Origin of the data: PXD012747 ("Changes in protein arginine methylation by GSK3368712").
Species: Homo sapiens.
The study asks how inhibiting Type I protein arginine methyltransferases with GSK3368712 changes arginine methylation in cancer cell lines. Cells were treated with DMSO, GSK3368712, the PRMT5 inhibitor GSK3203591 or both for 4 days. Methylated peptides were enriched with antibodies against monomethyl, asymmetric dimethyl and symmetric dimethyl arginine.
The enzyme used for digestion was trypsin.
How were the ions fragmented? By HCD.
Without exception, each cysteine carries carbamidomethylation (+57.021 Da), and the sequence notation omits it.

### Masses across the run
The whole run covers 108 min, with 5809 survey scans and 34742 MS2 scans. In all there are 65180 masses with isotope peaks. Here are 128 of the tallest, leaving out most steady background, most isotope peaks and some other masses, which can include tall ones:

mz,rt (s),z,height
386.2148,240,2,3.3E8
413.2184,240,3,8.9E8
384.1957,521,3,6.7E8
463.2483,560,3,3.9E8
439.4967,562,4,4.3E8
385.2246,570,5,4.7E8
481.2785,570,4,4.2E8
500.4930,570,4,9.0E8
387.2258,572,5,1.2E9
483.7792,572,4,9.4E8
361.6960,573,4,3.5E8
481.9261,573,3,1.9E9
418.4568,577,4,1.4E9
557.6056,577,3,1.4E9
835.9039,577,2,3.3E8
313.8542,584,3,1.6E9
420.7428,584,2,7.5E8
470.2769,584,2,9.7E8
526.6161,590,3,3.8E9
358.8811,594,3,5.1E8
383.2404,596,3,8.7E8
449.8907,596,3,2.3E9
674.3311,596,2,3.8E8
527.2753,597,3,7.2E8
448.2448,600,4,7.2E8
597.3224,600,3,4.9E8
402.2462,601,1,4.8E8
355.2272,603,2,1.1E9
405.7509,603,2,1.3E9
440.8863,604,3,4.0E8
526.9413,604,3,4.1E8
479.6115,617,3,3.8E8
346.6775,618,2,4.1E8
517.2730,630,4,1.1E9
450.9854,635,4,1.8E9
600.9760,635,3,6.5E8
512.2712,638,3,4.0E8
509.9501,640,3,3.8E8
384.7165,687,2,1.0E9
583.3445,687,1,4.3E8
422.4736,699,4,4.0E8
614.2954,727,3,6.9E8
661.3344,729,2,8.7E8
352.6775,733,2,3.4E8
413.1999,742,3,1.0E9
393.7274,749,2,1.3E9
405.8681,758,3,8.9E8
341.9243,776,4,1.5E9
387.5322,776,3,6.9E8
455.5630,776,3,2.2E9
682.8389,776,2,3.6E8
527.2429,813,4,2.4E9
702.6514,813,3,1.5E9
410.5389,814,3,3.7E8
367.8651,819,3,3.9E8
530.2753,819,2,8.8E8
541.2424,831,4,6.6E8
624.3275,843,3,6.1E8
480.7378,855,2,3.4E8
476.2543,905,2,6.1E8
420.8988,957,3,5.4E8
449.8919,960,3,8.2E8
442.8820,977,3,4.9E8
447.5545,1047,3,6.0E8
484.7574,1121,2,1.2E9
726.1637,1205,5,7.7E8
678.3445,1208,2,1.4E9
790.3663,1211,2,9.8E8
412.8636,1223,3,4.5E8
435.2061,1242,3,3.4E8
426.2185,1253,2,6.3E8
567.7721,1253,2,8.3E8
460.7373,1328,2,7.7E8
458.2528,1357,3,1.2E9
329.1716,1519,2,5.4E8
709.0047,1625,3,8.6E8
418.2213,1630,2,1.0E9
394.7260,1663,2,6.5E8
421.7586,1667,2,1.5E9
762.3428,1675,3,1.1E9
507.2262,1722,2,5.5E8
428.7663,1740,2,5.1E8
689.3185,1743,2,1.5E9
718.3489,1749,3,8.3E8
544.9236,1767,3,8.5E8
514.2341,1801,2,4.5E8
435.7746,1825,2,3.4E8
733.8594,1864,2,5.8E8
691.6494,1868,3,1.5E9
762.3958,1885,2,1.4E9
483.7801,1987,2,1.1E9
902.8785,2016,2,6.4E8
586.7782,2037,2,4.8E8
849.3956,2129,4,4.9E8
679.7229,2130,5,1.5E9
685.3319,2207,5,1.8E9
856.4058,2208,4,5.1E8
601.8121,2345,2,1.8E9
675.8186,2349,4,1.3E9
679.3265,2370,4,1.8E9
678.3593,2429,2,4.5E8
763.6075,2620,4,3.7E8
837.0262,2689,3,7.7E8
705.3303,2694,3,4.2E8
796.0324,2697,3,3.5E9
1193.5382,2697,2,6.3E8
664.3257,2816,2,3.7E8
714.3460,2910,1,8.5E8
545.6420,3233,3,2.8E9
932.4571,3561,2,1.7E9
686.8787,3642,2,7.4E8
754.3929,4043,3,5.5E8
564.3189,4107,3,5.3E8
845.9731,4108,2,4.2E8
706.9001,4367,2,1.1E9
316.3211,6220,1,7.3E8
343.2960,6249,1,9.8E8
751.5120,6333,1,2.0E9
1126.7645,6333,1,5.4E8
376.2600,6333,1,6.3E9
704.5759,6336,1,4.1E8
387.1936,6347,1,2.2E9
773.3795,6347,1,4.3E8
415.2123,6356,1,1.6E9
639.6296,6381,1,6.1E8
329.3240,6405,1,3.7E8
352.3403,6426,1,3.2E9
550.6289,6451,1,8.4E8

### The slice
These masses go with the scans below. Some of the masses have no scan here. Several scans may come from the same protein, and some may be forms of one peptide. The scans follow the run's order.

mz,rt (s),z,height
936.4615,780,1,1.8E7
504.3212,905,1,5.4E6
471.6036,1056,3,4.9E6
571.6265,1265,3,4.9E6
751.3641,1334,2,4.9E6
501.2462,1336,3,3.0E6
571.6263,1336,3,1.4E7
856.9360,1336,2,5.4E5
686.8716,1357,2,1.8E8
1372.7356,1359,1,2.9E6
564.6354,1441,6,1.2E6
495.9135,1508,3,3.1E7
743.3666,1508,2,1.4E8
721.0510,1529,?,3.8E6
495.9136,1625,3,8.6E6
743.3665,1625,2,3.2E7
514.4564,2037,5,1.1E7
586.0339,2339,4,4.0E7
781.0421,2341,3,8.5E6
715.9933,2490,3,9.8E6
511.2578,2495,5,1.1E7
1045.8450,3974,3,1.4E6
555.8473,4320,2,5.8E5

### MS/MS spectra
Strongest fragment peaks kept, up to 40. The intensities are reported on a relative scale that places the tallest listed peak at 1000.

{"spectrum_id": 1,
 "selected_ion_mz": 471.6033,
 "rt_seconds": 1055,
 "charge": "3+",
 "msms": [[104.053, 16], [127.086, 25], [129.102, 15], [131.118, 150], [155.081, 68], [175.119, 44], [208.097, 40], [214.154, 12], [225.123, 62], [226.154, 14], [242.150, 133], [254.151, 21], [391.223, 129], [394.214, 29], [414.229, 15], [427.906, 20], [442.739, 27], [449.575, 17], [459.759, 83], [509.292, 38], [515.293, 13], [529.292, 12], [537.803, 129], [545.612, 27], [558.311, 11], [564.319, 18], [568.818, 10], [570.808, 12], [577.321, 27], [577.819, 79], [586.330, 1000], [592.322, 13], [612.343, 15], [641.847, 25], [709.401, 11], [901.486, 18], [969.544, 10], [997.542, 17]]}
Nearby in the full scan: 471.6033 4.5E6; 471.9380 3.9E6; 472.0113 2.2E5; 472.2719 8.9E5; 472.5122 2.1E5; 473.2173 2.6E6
Proposed peptides:
#1 LQPGVGTSGR[Methyl]GTLR [strong]
Protein: LIX1-like protein (LIX1L, Q8IVB5)
Explained peaks:
ion	m/z
internal PG-CO	127.086
internal PG	155.081
y1+	175.119
a2+	214.154
b2-NH3+	225.123
b2+	242.150
internal PGV	254.151
y12+++	391.223
y9++	459.759
y10++	509.292
y11-NH3++	529.292
y11++	537.803
y12-H2O++	577.321
y12-NH3++	577.819
y12++	586.330
y13-NH3++	641.847
y9-NH3+	901.486

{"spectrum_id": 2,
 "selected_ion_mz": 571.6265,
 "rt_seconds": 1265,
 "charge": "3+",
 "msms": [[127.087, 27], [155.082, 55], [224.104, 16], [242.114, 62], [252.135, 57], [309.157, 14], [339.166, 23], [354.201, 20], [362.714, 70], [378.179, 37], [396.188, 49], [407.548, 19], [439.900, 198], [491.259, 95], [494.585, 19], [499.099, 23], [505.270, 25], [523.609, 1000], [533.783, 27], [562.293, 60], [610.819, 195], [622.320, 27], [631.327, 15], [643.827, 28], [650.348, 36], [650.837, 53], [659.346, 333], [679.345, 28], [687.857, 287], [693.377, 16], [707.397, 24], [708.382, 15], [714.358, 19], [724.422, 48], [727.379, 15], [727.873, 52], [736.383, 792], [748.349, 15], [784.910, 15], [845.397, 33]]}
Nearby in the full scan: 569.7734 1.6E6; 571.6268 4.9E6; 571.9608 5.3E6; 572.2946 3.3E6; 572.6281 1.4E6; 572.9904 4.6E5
Proposed peptides:
#1 SGPPGPPGGPGMPPGGR[Methyl]GR[Methyl] [moderate]
Protein: Far upstream element-binding protein 2 (KHSRP, Q92945), if the peptide is right
Explained peaks:
ion	m/z
internal GP-CO	127.087
internal GP	155.082
b3-H2O+	224.104
b3+	242.114
internal GPP	252.135
internal GPPG	309.157
b4+	339.166
y7-NH3++	354.201
y7++	362.714
b5-H2O+	378.179
b5+	396.188
y16+++	491.259
y10++	505.270
y17+++	523.609
y11++	533.783
y12++	562.293
y13++	610.819
y14-NH3++	650.837
y14++	659.346
y15-NH3++	679.345
y15++	687.857
y7-NH3+	707.397
y7+	724.422
y16-NH3++	727.873
y16++	736.383
y17++	784.910

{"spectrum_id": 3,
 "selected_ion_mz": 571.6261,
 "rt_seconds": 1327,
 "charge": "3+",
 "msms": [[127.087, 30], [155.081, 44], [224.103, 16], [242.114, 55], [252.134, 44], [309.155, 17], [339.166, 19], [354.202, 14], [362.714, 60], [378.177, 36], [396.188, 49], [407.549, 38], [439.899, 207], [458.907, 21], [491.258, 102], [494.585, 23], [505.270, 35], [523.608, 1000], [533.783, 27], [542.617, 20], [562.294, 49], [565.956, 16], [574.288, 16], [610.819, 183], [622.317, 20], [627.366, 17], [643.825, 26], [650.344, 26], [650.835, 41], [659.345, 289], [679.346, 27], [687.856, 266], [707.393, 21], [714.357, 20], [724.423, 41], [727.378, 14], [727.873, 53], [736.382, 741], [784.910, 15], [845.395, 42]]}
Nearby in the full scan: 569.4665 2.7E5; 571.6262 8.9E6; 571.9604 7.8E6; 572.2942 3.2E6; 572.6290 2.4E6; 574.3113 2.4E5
Proposed peptides:
#1 SGPPGPPGGPGMPPGGR[Methyl]GR[Methyl] [strong]
Protein: Far upstream element-binding protein 2 (KHSRP, Q92945)
Explained peaks:
ion	m/z
internal GP-CO	127.087
internal GP	155.081
b3-H2O+	224.103
b3+	242.114
internal GPP	252.134
internal GPPG	309.155
b4+	339.166
y7-NH3++	354.202
y7++	362.714
b5-H2O+	378.177
b5+	396.188
y16+++	491.258
y10++	505.270
y17+++	523.608
y11++	533.783
y18+++	542.617
y12++	562.294
parent-NH3+++	565.956
y13++	610.819
y6+	627.366
y14-NH3++	650.835
y14++	659.345
y15-NH3++	679.346
y15++	687.856
y7-NH3+	707.393
y7+	724.423
y16-NH3++	727.873
y16++	736.382
y17++	784.910

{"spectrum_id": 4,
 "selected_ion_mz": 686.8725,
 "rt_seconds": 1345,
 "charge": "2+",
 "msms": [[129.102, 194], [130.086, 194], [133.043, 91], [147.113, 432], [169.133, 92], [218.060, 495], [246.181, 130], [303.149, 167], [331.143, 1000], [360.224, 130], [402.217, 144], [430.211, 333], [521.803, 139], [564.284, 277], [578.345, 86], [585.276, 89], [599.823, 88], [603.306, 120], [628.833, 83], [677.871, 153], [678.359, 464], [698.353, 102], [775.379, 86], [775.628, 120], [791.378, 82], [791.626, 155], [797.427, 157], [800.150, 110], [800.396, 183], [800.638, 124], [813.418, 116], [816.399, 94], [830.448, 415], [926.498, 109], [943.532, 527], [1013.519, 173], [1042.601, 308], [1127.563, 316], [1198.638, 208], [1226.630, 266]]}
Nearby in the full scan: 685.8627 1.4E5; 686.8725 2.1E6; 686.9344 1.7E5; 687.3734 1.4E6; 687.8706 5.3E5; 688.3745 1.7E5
Proposed peptides:
#1 CGLVIGR[Methyl]GGENVK [very strong]
Protein: Far upstream element-binding protein 2 (KHSRP, Q92945)
Explained peaks:
ion	m/z
y1-H2O+	129.102
y1-NH3+	130.086
a1+	133.043
y1+	147.113
b2+	218.060
y2+	246.181
a3+	303.149
b3+	331.143
y3+	360.224
a4+	402.217
b4+	430.211
y10++	521.803
b11++	564.284
y11++	578.345
y6+	603.306
parent-H2O++	677.871
parent-NH3++	678.359
y8-NH3+	813.418
y8+	830.448
y9-NH3+	926.498
y9+	943.532
b10+	1013.519
y10+	1042.601
b11+	1127.563
a12+	1198.638
b12+	1226.630

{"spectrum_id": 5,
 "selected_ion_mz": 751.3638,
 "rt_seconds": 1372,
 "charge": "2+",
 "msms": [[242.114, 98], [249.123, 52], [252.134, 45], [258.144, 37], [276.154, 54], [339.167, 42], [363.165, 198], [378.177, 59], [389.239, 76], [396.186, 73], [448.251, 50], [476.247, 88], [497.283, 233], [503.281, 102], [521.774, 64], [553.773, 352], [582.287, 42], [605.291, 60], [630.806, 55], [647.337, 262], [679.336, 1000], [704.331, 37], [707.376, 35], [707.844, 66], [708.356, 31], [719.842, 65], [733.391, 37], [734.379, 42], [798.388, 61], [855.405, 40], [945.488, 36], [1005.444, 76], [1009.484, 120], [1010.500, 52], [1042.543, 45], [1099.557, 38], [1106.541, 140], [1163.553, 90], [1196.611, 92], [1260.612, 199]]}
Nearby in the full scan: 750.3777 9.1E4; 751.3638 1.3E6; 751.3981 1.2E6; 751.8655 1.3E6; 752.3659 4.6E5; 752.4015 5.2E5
Compared with scan 3, this peptide measures about 211.14 Da lighter. The peaks in common include scan 3's b3+, b4+ and b5+. Shifted by that mass, divided by the ion's charge: scan 3's y14++ to 553.773 (y12++ here), y15++ to 582.287 (y13++ here), y16++ to 630.806 (y14++ here), y17++ to 679.336 (y15++ here).
Proposed peptides:
#1 SGPPGPPGGPGM[Oxidation]PPGGR[Methyl] [very strong]
Protein: Far upstream element-binding protein 2 (KHSRP, Q92945)
Explained peaks:
ion	m/z
b3+	242.114
internal GPP	252.134
b4+	339.167
b5-H2O+	378.177
b5+	396.186
y5+	497.283
y12-CH4SO++	521.774
y12++	553.773
y13++	582.287
y14++	630.806
y15-CH4SO++	647.337
y15++	679.336
b9+	704.331
y16++	707.844
y8+	798.388
y9+	855.405
y11-CH4SO+	945.488
b12+	1005.444
y11+	1009.484
y12-CH4SO+	1042.543
y13-CH4SO+	1099.557
y12+	1106.541
y13+	1163.553
y14-CH4SO+	1196.611
y14+	1260.612

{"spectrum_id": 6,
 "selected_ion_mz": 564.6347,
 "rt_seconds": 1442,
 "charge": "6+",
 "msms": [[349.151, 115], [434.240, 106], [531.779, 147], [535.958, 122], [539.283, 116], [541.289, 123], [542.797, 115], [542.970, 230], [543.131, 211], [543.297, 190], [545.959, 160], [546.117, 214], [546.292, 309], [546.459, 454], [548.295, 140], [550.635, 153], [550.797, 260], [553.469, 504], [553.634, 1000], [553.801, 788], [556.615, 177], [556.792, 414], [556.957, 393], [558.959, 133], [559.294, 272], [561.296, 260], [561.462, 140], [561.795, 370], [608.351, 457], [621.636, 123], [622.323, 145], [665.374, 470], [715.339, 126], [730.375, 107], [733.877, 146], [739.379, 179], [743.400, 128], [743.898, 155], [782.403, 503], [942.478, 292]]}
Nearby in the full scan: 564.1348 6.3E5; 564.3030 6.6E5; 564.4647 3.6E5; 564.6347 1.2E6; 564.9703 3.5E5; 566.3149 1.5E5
Proposed peptides: no peptide assigned

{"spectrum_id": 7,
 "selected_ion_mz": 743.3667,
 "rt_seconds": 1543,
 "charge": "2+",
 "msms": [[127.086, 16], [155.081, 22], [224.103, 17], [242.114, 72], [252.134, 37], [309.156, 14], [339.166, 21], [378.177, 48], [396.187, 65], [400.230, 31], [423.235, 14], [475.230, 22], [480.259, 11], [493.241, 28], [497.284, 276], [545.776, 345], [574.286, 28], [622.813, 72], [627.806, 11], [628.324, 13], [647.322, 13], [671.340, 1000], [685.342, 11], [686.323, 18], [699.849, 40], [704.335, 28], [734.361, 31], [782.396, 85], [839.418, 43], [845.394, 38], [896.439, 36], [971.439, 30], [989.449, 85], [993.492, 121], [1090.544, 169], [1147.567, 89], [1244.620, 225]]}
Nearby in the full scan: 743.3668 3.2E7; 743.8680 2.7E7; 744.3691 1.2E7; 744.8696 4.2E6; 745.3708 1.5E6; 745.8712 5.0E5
Against scan 5, this peptide measures about 15.99 Da lighter. Shared peaks include that scan's b3+, b4+, b5+, b9+ and y5+. Shifted by that mass: scan 5's b12+ to 989.449, y8+ to 782.396, y9+ to 839.418, y11+ to 993.492, y12+ to 1090.544.
Proposed peptides:
#1 SGPPGPPGGPGMPPGGR[Methyl] [very strong]
Protein: Far upstream element-binding protein 2 (KHSRP, Q92945)
Explained peaks:
ion	m/z
internal GP-CO	127.086
internal GP	155.081
b3-H2O+	224.103
b3+	242.114
internal GPP	252.134
internal GPPG	309.156
b4+	339.166
b5-H2O+	378.177
b5+	396.187
y4+	400.230
b6-H2O+	475.230
y5-NH3+	480.259
b6+	493.241
y5+	497.284
y12++	545.776
y13++	574.286
y14++	622.813
y6+	628.324
y15++	671.340
y7+	685.342
b9-H2O+	686.323
y16++	699.849
b9+	704.335
parent-H2O++	734.361
y8+	782.396
y9+	839.418
y10+	896.439
b12-H2O+	971.439
b12+	989.449
y11+	993.492
y12+	1090.544
y13+	1147.567
y14+	1244.620

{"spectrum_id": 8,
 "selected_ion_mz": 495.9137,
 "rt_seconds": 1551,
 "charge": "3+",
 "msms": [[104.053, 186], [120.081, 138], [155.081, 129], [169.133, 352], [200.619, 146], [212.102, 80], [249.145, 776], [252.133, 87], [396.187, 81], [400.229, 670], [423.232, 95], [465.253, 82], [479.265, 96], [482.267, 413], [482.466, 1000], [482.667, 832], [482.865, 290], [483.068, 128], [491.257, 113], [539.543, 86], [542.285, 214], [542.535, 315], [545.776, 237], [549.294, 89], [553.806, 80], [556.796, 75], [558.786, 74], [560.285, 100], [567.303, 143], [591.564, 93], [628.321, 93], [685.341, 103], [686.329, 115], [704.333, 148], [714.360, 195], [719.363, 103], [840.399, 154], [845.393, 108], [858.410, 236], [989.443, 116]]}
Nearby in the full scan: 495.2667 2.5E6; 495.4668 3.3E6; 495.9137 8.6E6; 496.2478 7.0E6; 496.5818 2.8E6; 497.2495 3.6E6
Same neutral mass as scan 7, at another charge and at about the same time. Recurring here: that scan's b5+, b9+, b12+, y4+, y6+, y7+ and y12++.
Proposed peptides:
#1 SGPPGPPGGPGMPPGGR[Methyl] [strong]
Protein: Far upstream element-binding protein 2 (KHSRP, Q92945)
Explained peaks:
ion	m/z
immonium M	104.053
y4++	200.619
internal PGG	212.102
y5++	249.145
internal GPP	252.133
b5+	396.187
y4+	400.229
y12++	545.776
y6+	628.321
y7+	685.341
b9-H2O+	686.329
b9+	704.333
b11-H2O+	840.399
b11+	858.410
b12+	989.443

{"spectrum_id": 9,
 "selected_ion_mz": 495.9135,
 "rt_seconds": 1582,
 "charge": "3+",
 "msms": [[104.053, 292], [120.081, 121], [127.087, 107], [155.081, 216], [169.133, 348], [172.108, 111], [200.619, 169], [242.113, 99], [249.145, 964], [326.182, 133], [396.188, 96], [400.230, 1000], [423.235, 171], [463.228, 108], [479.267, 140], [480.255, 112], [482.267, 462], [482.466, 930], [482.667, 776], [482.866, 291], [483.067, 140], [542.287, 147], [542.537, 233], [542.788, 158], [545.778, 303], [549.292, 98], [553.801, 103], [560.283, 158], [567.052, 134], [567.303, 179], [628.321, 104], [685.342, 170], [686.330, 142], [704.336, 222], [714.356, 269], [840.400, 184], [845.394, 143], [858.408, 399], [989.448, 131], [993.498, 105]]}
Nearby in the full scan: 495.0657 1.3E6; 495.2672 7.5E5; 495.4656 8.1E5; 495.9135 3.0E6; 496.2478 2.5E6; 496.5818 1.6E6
The same neutral mass as scan 7, in a different charge state. Shared peaks include that scan's b5+, b9+, b12+, y4+, y6+, y7+, y11+ and y12++.
Proposed peptides:
#1 SGPPGPPGGPGMPPGGR[Methyl] [very strong]
Protein: Far upstream element-binding protein 2 (KHSRP, Q92945)
Explained peaks:
ion	m/z
immonium M	104.053
internal GP-CO	127.087
internal GP	155.081
y1-NH3+	172.108
y4++	200.619
b3+	242.113
y5++	249.145
b5+	396.188
y4+	400.230
internal PGPPGG	463.228
y5-NH3+	480.255
y12++	545.778
y6+	628.321
y7+	685.342
b9-H2O+	686.330
b9+	704.336
b11-H2O+	840.400
b11+	858.408
b12+	989.448
y11+	993.498

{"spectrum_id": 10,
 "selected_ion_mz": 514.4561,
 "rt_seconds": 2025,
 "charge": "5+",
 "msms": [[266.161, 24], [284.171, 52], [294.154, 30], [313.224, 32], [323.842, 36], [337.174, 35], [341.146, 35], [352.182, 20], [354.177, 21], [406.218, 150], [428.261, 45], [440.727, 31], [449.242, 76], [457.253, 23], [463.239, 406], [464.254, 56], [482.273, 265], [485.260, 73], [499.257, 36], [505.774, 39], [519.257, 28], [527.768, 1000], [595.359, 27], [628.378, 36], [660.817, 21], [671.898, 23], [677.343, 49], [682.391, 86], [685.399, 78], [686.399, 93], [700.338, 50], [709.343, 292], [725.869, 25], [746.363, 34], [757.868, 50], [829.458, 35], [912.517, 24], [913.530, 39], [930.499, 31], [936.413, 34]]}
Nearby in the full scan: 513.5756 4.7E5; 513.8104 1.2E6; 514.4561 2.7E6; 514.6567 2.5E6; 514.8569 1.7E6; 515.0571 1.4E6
Proposed peptides:
#1 GR[Dimethyl]GRGQGNWGPPGGEM[Oxidation]TFSIPTHK [weak]
#2 GRGR[Dimethyl]GQGNWGPPGGEM[Oxidation]TFSIPTHK [weak]
The site of the modification is ambiguous.
Protein: Far upstream element-binding protein 2 (KHSRP, Q92945)
Explained peaks, taking the likeliest candidate:
ion	m/z
y2-H2O+	266.161
y2+	284.171
internal PGGE	341.146
b10+++	352.182
b8++	406.218
internal TFSI	449.242
y4+	482.273
b9++	499.257
b10-NH3++	519.257
b10++	527.768
y5+	595.359
y12++	660.817
y13-CH4SO++	677.343
y6+	682.391
y13-H2O++	700.338
y13++	709.343
y14-CH4SO++	725.869
b15++	746.363
y14++	757.868
y7+	829.458
y8+	930.499

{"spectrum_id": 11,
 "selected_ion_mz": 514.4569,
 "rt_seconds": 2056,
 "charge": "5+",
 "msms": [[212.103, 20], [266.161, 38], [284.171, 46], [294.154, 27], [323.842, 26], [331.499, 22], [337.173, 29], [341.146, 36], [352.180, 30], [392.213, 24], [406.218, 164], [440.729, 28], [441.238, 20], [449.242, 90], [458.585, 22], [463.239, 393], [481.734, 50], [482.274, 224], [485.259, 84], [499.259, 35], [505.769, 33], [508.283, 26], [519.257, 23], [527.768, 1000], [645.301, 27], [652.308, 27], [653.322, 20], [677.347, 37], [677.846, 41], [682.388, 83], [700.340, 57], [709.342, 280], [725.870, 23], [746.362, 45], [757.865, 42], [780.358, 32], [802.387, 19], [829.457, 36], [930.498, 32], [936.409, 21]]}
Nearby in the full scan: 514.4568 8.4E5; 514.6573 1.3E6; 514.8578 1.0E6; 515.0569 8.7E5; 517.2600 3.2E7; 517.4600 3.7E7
Proposed peptides:
#1 GRGR[Dimethyl]GQGNWGPPGGEM[Oxidation]TFSIPTHK [very weak]
#2 GR[Dimethyl]GRGQGNWGPPGGEM[Oxidation]TFSIPTHK [very weak]
The site of the modification is ambiguous.
Protein: Far upstream element-binding protein 2 (KHSRP, Q92945), if the peptide is right
Explained peaks, taking the likeliest candidate:
ion	m/z
internal PGG	212.103
y2-H2O+	266.161
y2+	284.171
internal PGGE	341.146
b10+++	352.180
b8++	406.218
internal TFSI	449.242
y4+	482.274
b9++	499.259
b10-NH3++	519.257
b10++	527.768
y12-NH3++	652.308
y13-CH4SO++	677.347
y13-CH4SO++ iso1	677.846
y6+	682.388
y13-H2O++	700.340
y13++	709.342
y14-CH4SO++	725.870
b15++	746.362
y14++	757.865
y7+	829.457
y8+	930.498

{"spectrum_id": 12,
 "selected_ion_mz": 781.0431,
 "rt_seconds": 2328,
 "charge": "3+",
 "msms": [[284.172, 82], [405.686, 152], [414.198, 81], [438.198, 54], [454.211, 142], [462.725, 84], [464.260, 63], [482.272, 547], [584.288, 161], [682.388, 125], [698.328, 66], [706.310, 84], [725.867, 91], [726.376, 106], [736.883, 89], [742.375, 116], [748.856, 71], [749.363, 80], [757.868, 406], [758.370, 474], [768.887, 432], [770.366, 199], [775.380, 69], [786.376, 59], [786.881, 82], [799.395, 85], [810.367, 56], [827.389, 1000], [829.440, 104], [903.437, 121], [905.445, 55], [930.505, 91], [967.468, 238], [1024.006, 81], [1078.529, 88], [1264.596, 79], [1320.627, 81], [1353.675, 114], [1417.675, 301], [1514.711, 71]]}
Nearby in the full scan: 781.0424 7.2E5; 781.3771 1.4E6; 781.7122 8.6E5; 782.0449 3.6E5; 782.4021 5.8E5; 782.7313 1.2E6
Proposed peptides:
#1 GR[Methyl]GQGNWGPPGGEM[Oxidation]TFSIPTHK [very strong]
Protein: Far upstream element-binding protein 2 (KHSRP, Q92945)
Explained peaks:
ion	m/z
y2+	284.172
b8-NH3++	405.686
b8++	414.198
internal PPGGE	438.198
b9-NH3++	454.211
b9++	462.725
y4-H2O+	464.260
y4+	482.272
b6+	584.288
y6+	682.388
b14++	706.310
y14-CH4SO++	725.867
y14-CH4SO++ iso1	726.376
a7+	742.375
y14-H2O++	748.856
y14-NH3++	749.363
y14++	757.868
y14++ iso1	758.370
b7+	770.366
y15++	786.376
y15++ iso1	786.881
a8+	799.395
b8-NH3+	810.367
b8+	827.389
y8+	930.505
b11+	1078.529
b13+	1264.596
y12+	1320.627
y13-CH4SO+	1353.675
y13+	1417.675

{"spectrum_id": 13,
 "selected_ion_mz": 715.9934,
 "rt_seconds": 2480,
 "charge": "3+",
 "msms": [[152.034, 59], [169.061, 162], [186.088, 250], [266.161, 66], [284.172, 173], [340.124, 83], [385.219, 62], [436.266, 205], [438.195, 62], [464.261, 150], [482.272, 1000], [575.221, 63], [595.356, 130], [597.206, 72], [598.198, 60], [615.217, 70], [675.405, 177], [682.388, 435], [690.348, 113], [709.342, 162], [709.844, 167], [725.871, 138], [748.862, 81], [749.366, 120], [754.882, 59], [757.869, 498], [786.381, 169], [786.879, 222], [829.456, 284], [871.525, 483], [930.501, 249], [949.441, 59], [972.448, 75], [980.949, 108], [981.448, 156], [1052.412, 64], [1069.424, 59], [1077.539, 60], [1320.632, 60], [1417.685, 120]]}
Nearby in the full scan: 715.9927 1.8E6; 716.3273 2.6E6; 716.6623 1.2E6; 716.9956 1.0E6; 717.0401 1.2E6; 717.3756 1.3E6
Compared with scan 12, this peptide measures about 195.15 Da lighter. Recurring here: that scan's y2+, y4+, y6+, y8+, y12+, y13+, y14++ and y15++. Moved by the same mass: that scan's b7+ to 575.221 (b5+ here), b13+ to 1069.424 (b11+ here).
Proposed peptides:
#1 GQGNW[Dioxidation]GPPGGEM[Oxidation]TFSIPTHK [strong]
Protein: Far upstream element-binding protein 2 (KHSRP, Q92945)
Explained peaks:
ion	m/z
b2-NH3+	169.061
b2+	186.088
y2-H2O+	266.161
y2+	284.172
b4-NH3+	340.124
y3+	385.219
internal PPGGE	438.195
y4-H2O+	464.261
y4+	482.272
b5+	575.221
y5+	595.356
b6-NH3+	615.217
y6+	682.388
y13++	709.342
y13++ iso1	709.844
y14-CH4SO++	725.871
y14-H2O++	748.862
y14-H2O++ iso1	749.366
y14++	757.869
y15++	786.381
y15++ iso1	786.879
y7+	829.456
y8+	930.501
y18++	980.949
y18++ iso1	981.448
b11-NH3+	1052.412
b11+	1069.424
y9+	1077.539
y12+	1320.632
y13+	1417.685

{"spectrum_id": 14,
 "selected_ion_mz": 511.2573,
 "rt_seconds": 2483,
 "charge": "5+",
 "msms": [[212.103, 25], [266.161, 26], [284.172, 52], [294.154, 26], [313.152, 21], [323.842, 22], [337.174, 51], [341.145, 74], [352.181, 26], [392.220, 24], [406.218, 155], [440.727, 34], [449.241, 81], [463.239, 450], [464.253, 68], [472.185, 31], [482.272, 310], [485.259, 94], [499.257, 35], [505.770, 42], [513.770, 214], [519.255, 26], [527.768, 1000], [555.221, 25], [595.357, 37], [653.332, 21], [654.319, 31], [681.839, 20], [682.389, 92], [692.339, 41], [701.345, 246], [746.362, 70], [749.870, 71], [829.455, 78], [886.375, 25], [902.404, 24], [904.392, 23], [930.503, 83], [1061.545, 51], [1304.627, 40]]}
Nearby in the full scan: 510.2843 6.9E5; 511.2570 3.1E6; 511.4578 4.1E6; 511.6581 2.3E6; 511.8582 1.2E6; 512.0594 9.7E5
Proposed peptides:
#1 GRGR[Dimethyl]GQGNWGPPGGEMTFSIPTHK [weak]
#2 GR[Dimethyl]GRGQGNWGPPGGEMTFSIPTHK [weak]
The site of the modification is ambiguous.
Protein: Far upstream element-binding protein 2 (KHSRP, Q92945)
Explained peaks, taking the likeliest candidate:
ion	m/z
internal PGG	212.103
y2-H2O+	266.161
y2+	284.172
internal PGGE	341.145
b10+++	352.181
b8++	406.218
internal TFSI	449.241
internal PGGEM	472.185
y4+	482.272
b9++	499.257
y15+++	519.255
b10++	527.768
y5+	595.357
b13++	653.332
b14++	681.839
y6+	682.389
y13-H2O++	692.339
y13++	701.345
b15++	746.362
y14++	749.870
y7+	829.455
y8+	930.503
y9+	1061.545
y12+	1304.627

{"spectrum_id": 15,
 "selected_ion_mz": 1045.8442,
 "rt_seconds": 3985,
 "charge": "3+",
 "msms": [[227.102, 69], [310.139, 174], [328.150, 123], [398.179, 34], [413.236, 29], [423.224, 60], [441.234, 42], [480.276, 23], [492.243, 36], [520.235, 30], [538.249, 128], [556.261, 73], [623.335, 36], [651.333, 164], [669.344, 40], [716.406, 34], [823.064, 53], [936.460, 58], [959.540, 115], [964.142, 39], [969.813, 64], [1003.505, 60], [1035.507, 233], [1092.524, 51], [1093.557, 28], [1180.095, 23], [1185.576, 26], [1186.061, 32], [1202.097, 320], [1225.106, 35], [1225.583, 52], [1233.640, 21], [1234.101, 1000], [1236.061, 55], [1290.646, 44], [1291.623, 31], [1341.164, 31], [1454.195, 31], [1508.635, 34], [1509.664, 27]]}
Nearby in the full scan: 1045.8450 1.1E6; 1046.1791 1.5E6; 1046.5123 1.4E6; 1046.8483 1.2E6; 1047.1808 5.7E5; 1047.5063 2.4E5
Proposed peptides:
#1 DLPETIPWNPTPSM[Oxidation]GGPGTPDSRPPFLSR [moderate]
#2 DLPETIPWNPTPSMGGP[Oxidation]GTPDSRPPFLSR [very weak]
The site of the modification is ambiguous.
Protein: Serine/threonine-protein kinase N1 (PKN1, Q16512)
Explained peaks, taking the likeliest candidate:
ion	m/z
internal PE	227.102
internal PET-H2O	310.139
internal PET	328.150
internal LPET	441.234
y8++	480.276
b5-H2O+	538.249
b5+	556.261
b6-H2O+	651.333
b6+	669.344
y6+	716.406
y18++	936.460
y8+	959.540
y27+++	969.813
y20-CH4SO++	1003.505
y20++	1035.507
y21++	1092.524
y22++	1185.576
y23-CH4SO++	1202.097
y23-H2O++	1225.106
y23-NH3++	1225.583
y23++	1234.101
y24++	1290.646
y25++	1341.164
y27++	1454.195

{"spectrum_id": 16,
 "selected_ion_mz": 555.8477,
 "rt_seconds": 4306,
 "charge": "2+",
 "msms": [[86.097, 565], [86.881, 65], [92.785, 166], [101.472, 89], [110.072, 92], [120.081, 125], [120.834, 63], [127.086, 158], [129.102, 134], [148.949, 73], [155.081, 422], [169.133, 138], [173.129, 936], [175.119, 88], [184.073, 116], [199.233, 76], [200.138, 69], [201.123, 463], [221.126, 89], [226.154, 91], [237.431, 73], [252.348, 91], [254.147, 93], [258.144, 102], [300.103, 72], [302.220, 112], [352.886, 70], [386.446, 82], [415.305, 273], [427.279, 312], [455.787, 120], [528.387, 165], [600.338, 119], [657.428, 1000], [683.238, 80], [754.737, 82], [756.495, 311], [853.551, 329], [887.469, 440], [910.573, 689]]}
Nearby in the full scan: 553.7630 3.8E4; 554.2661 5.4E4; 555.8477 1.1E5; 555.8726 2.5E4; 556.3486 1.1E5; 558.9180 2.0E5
Proposed peptides:
#1 SLGPVELLLR[Methyl] [very strong]
Protein: Serine/threonine-protein kinase N1 (PKN1, Q16512)
Explained peaks:
ion	m/z
immonium L/I	86.097
internal GP-CO	127.086
internal GP	155.081
a2+	173.129
b2+	201.123
b3+	258.144
y2+	302.220
y3+	415.305
y7++	427.279
y8++	455.787
y4+	528.387
y5+	657.428
y6+	756.495
y7+	853.551
y8+	910.573

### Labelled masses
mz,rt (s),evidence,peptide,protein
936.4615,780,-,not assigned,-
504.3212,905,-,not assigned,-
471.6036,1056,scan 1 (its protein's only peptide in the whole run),LQPGVGTSGR[Methyl]GTLR,LIX1L (rests on one peptide)
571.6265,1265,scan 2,SGPPGPPGGPGMPPGGR[Methyl]GR[Methyl] (uncertain),"KHSRP, if the peptide is right"
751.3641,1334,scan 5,SGPPGPPGGPGM[Oxidation]PPGGR[Methyl],KHSRP
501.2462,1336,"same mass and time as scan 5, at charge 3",SGPPGPPGGPGM[Oxidation]PPGGR[Methyl],KHSRP
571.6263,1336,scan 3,SGPPGPPGGPGMPPGGR[Methyl]GR[Methyl],KHSRP
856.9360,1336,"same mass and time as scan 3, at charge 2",SGPPGPPGGPGMPPGGR[Methyl]GR[Methyl],KHSRP
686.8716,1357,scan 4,CGLVIGR[Methyl]GGENVK,KHSRP
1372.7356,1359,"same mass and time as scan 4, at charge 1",CGLVIGR[Methyl]GGENVK,KHSRP
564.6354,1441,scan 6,not assigned,-
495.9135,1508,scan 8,SGPPGPPGGPGMPPGGR[Methyl],KHSRP
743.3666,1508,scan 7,SGPPGPPGGPGMPPGGR[Methyl],KHSRP
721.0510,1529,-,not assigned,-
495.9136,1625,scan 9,SGPPGPPGGPGMPPGGR[Methyl],KHSRP
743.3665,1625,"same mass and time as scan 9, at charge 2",SGPPGPPGGPGMPPGGR[Methyl],KHSRP
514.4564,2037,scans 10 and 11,GR[Dimethyl]GRGQGNWGPPGGEM[Oxidation]TFSIPTHK (site uncertain),KHSRP
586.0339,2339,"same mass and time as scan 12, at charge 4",GR[Methyl]GQGNWGPPGGEM[Oxidation]TFSIPTHK,KHSRP
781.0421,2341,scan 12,GR[Methyl]GQGNWGPPGGEM[Oxidation]TFSIPTHK,KHSRP
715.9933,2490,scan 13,GQGNW[Dioxidation]GPPGGEM[Oxidation]TFSIPTHK,KHSRP
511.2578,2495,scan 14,GRGR[Dimethyl]GQGNWGPPGGEMTFSIPTHK (site uncertain),KHSRP
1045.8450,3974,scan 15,DLPETIPWNPTPSM[Oxidation]GGPGTPDSRPPFLSR (site uncertain),PKN1
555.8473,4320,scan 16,SLGPVELLLR[Methyl],PKN1

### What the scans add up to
- Scans 3, 4, 5, 7, 8, 9, 10, 12, 13 and 14: 6 peptides of Far upstream element-binding protein 2 (KHSRP, Q92945). These scans cover residues 395-448 of its 711 residues. Scans 2 and 11 may belong here too.
- Scans 15 and 16: 2 peptides of Serine/threonine-protein kinase N1 (PKN1, Q16512). These scans cover residues 69-78 and 335-363 of its 942 residues.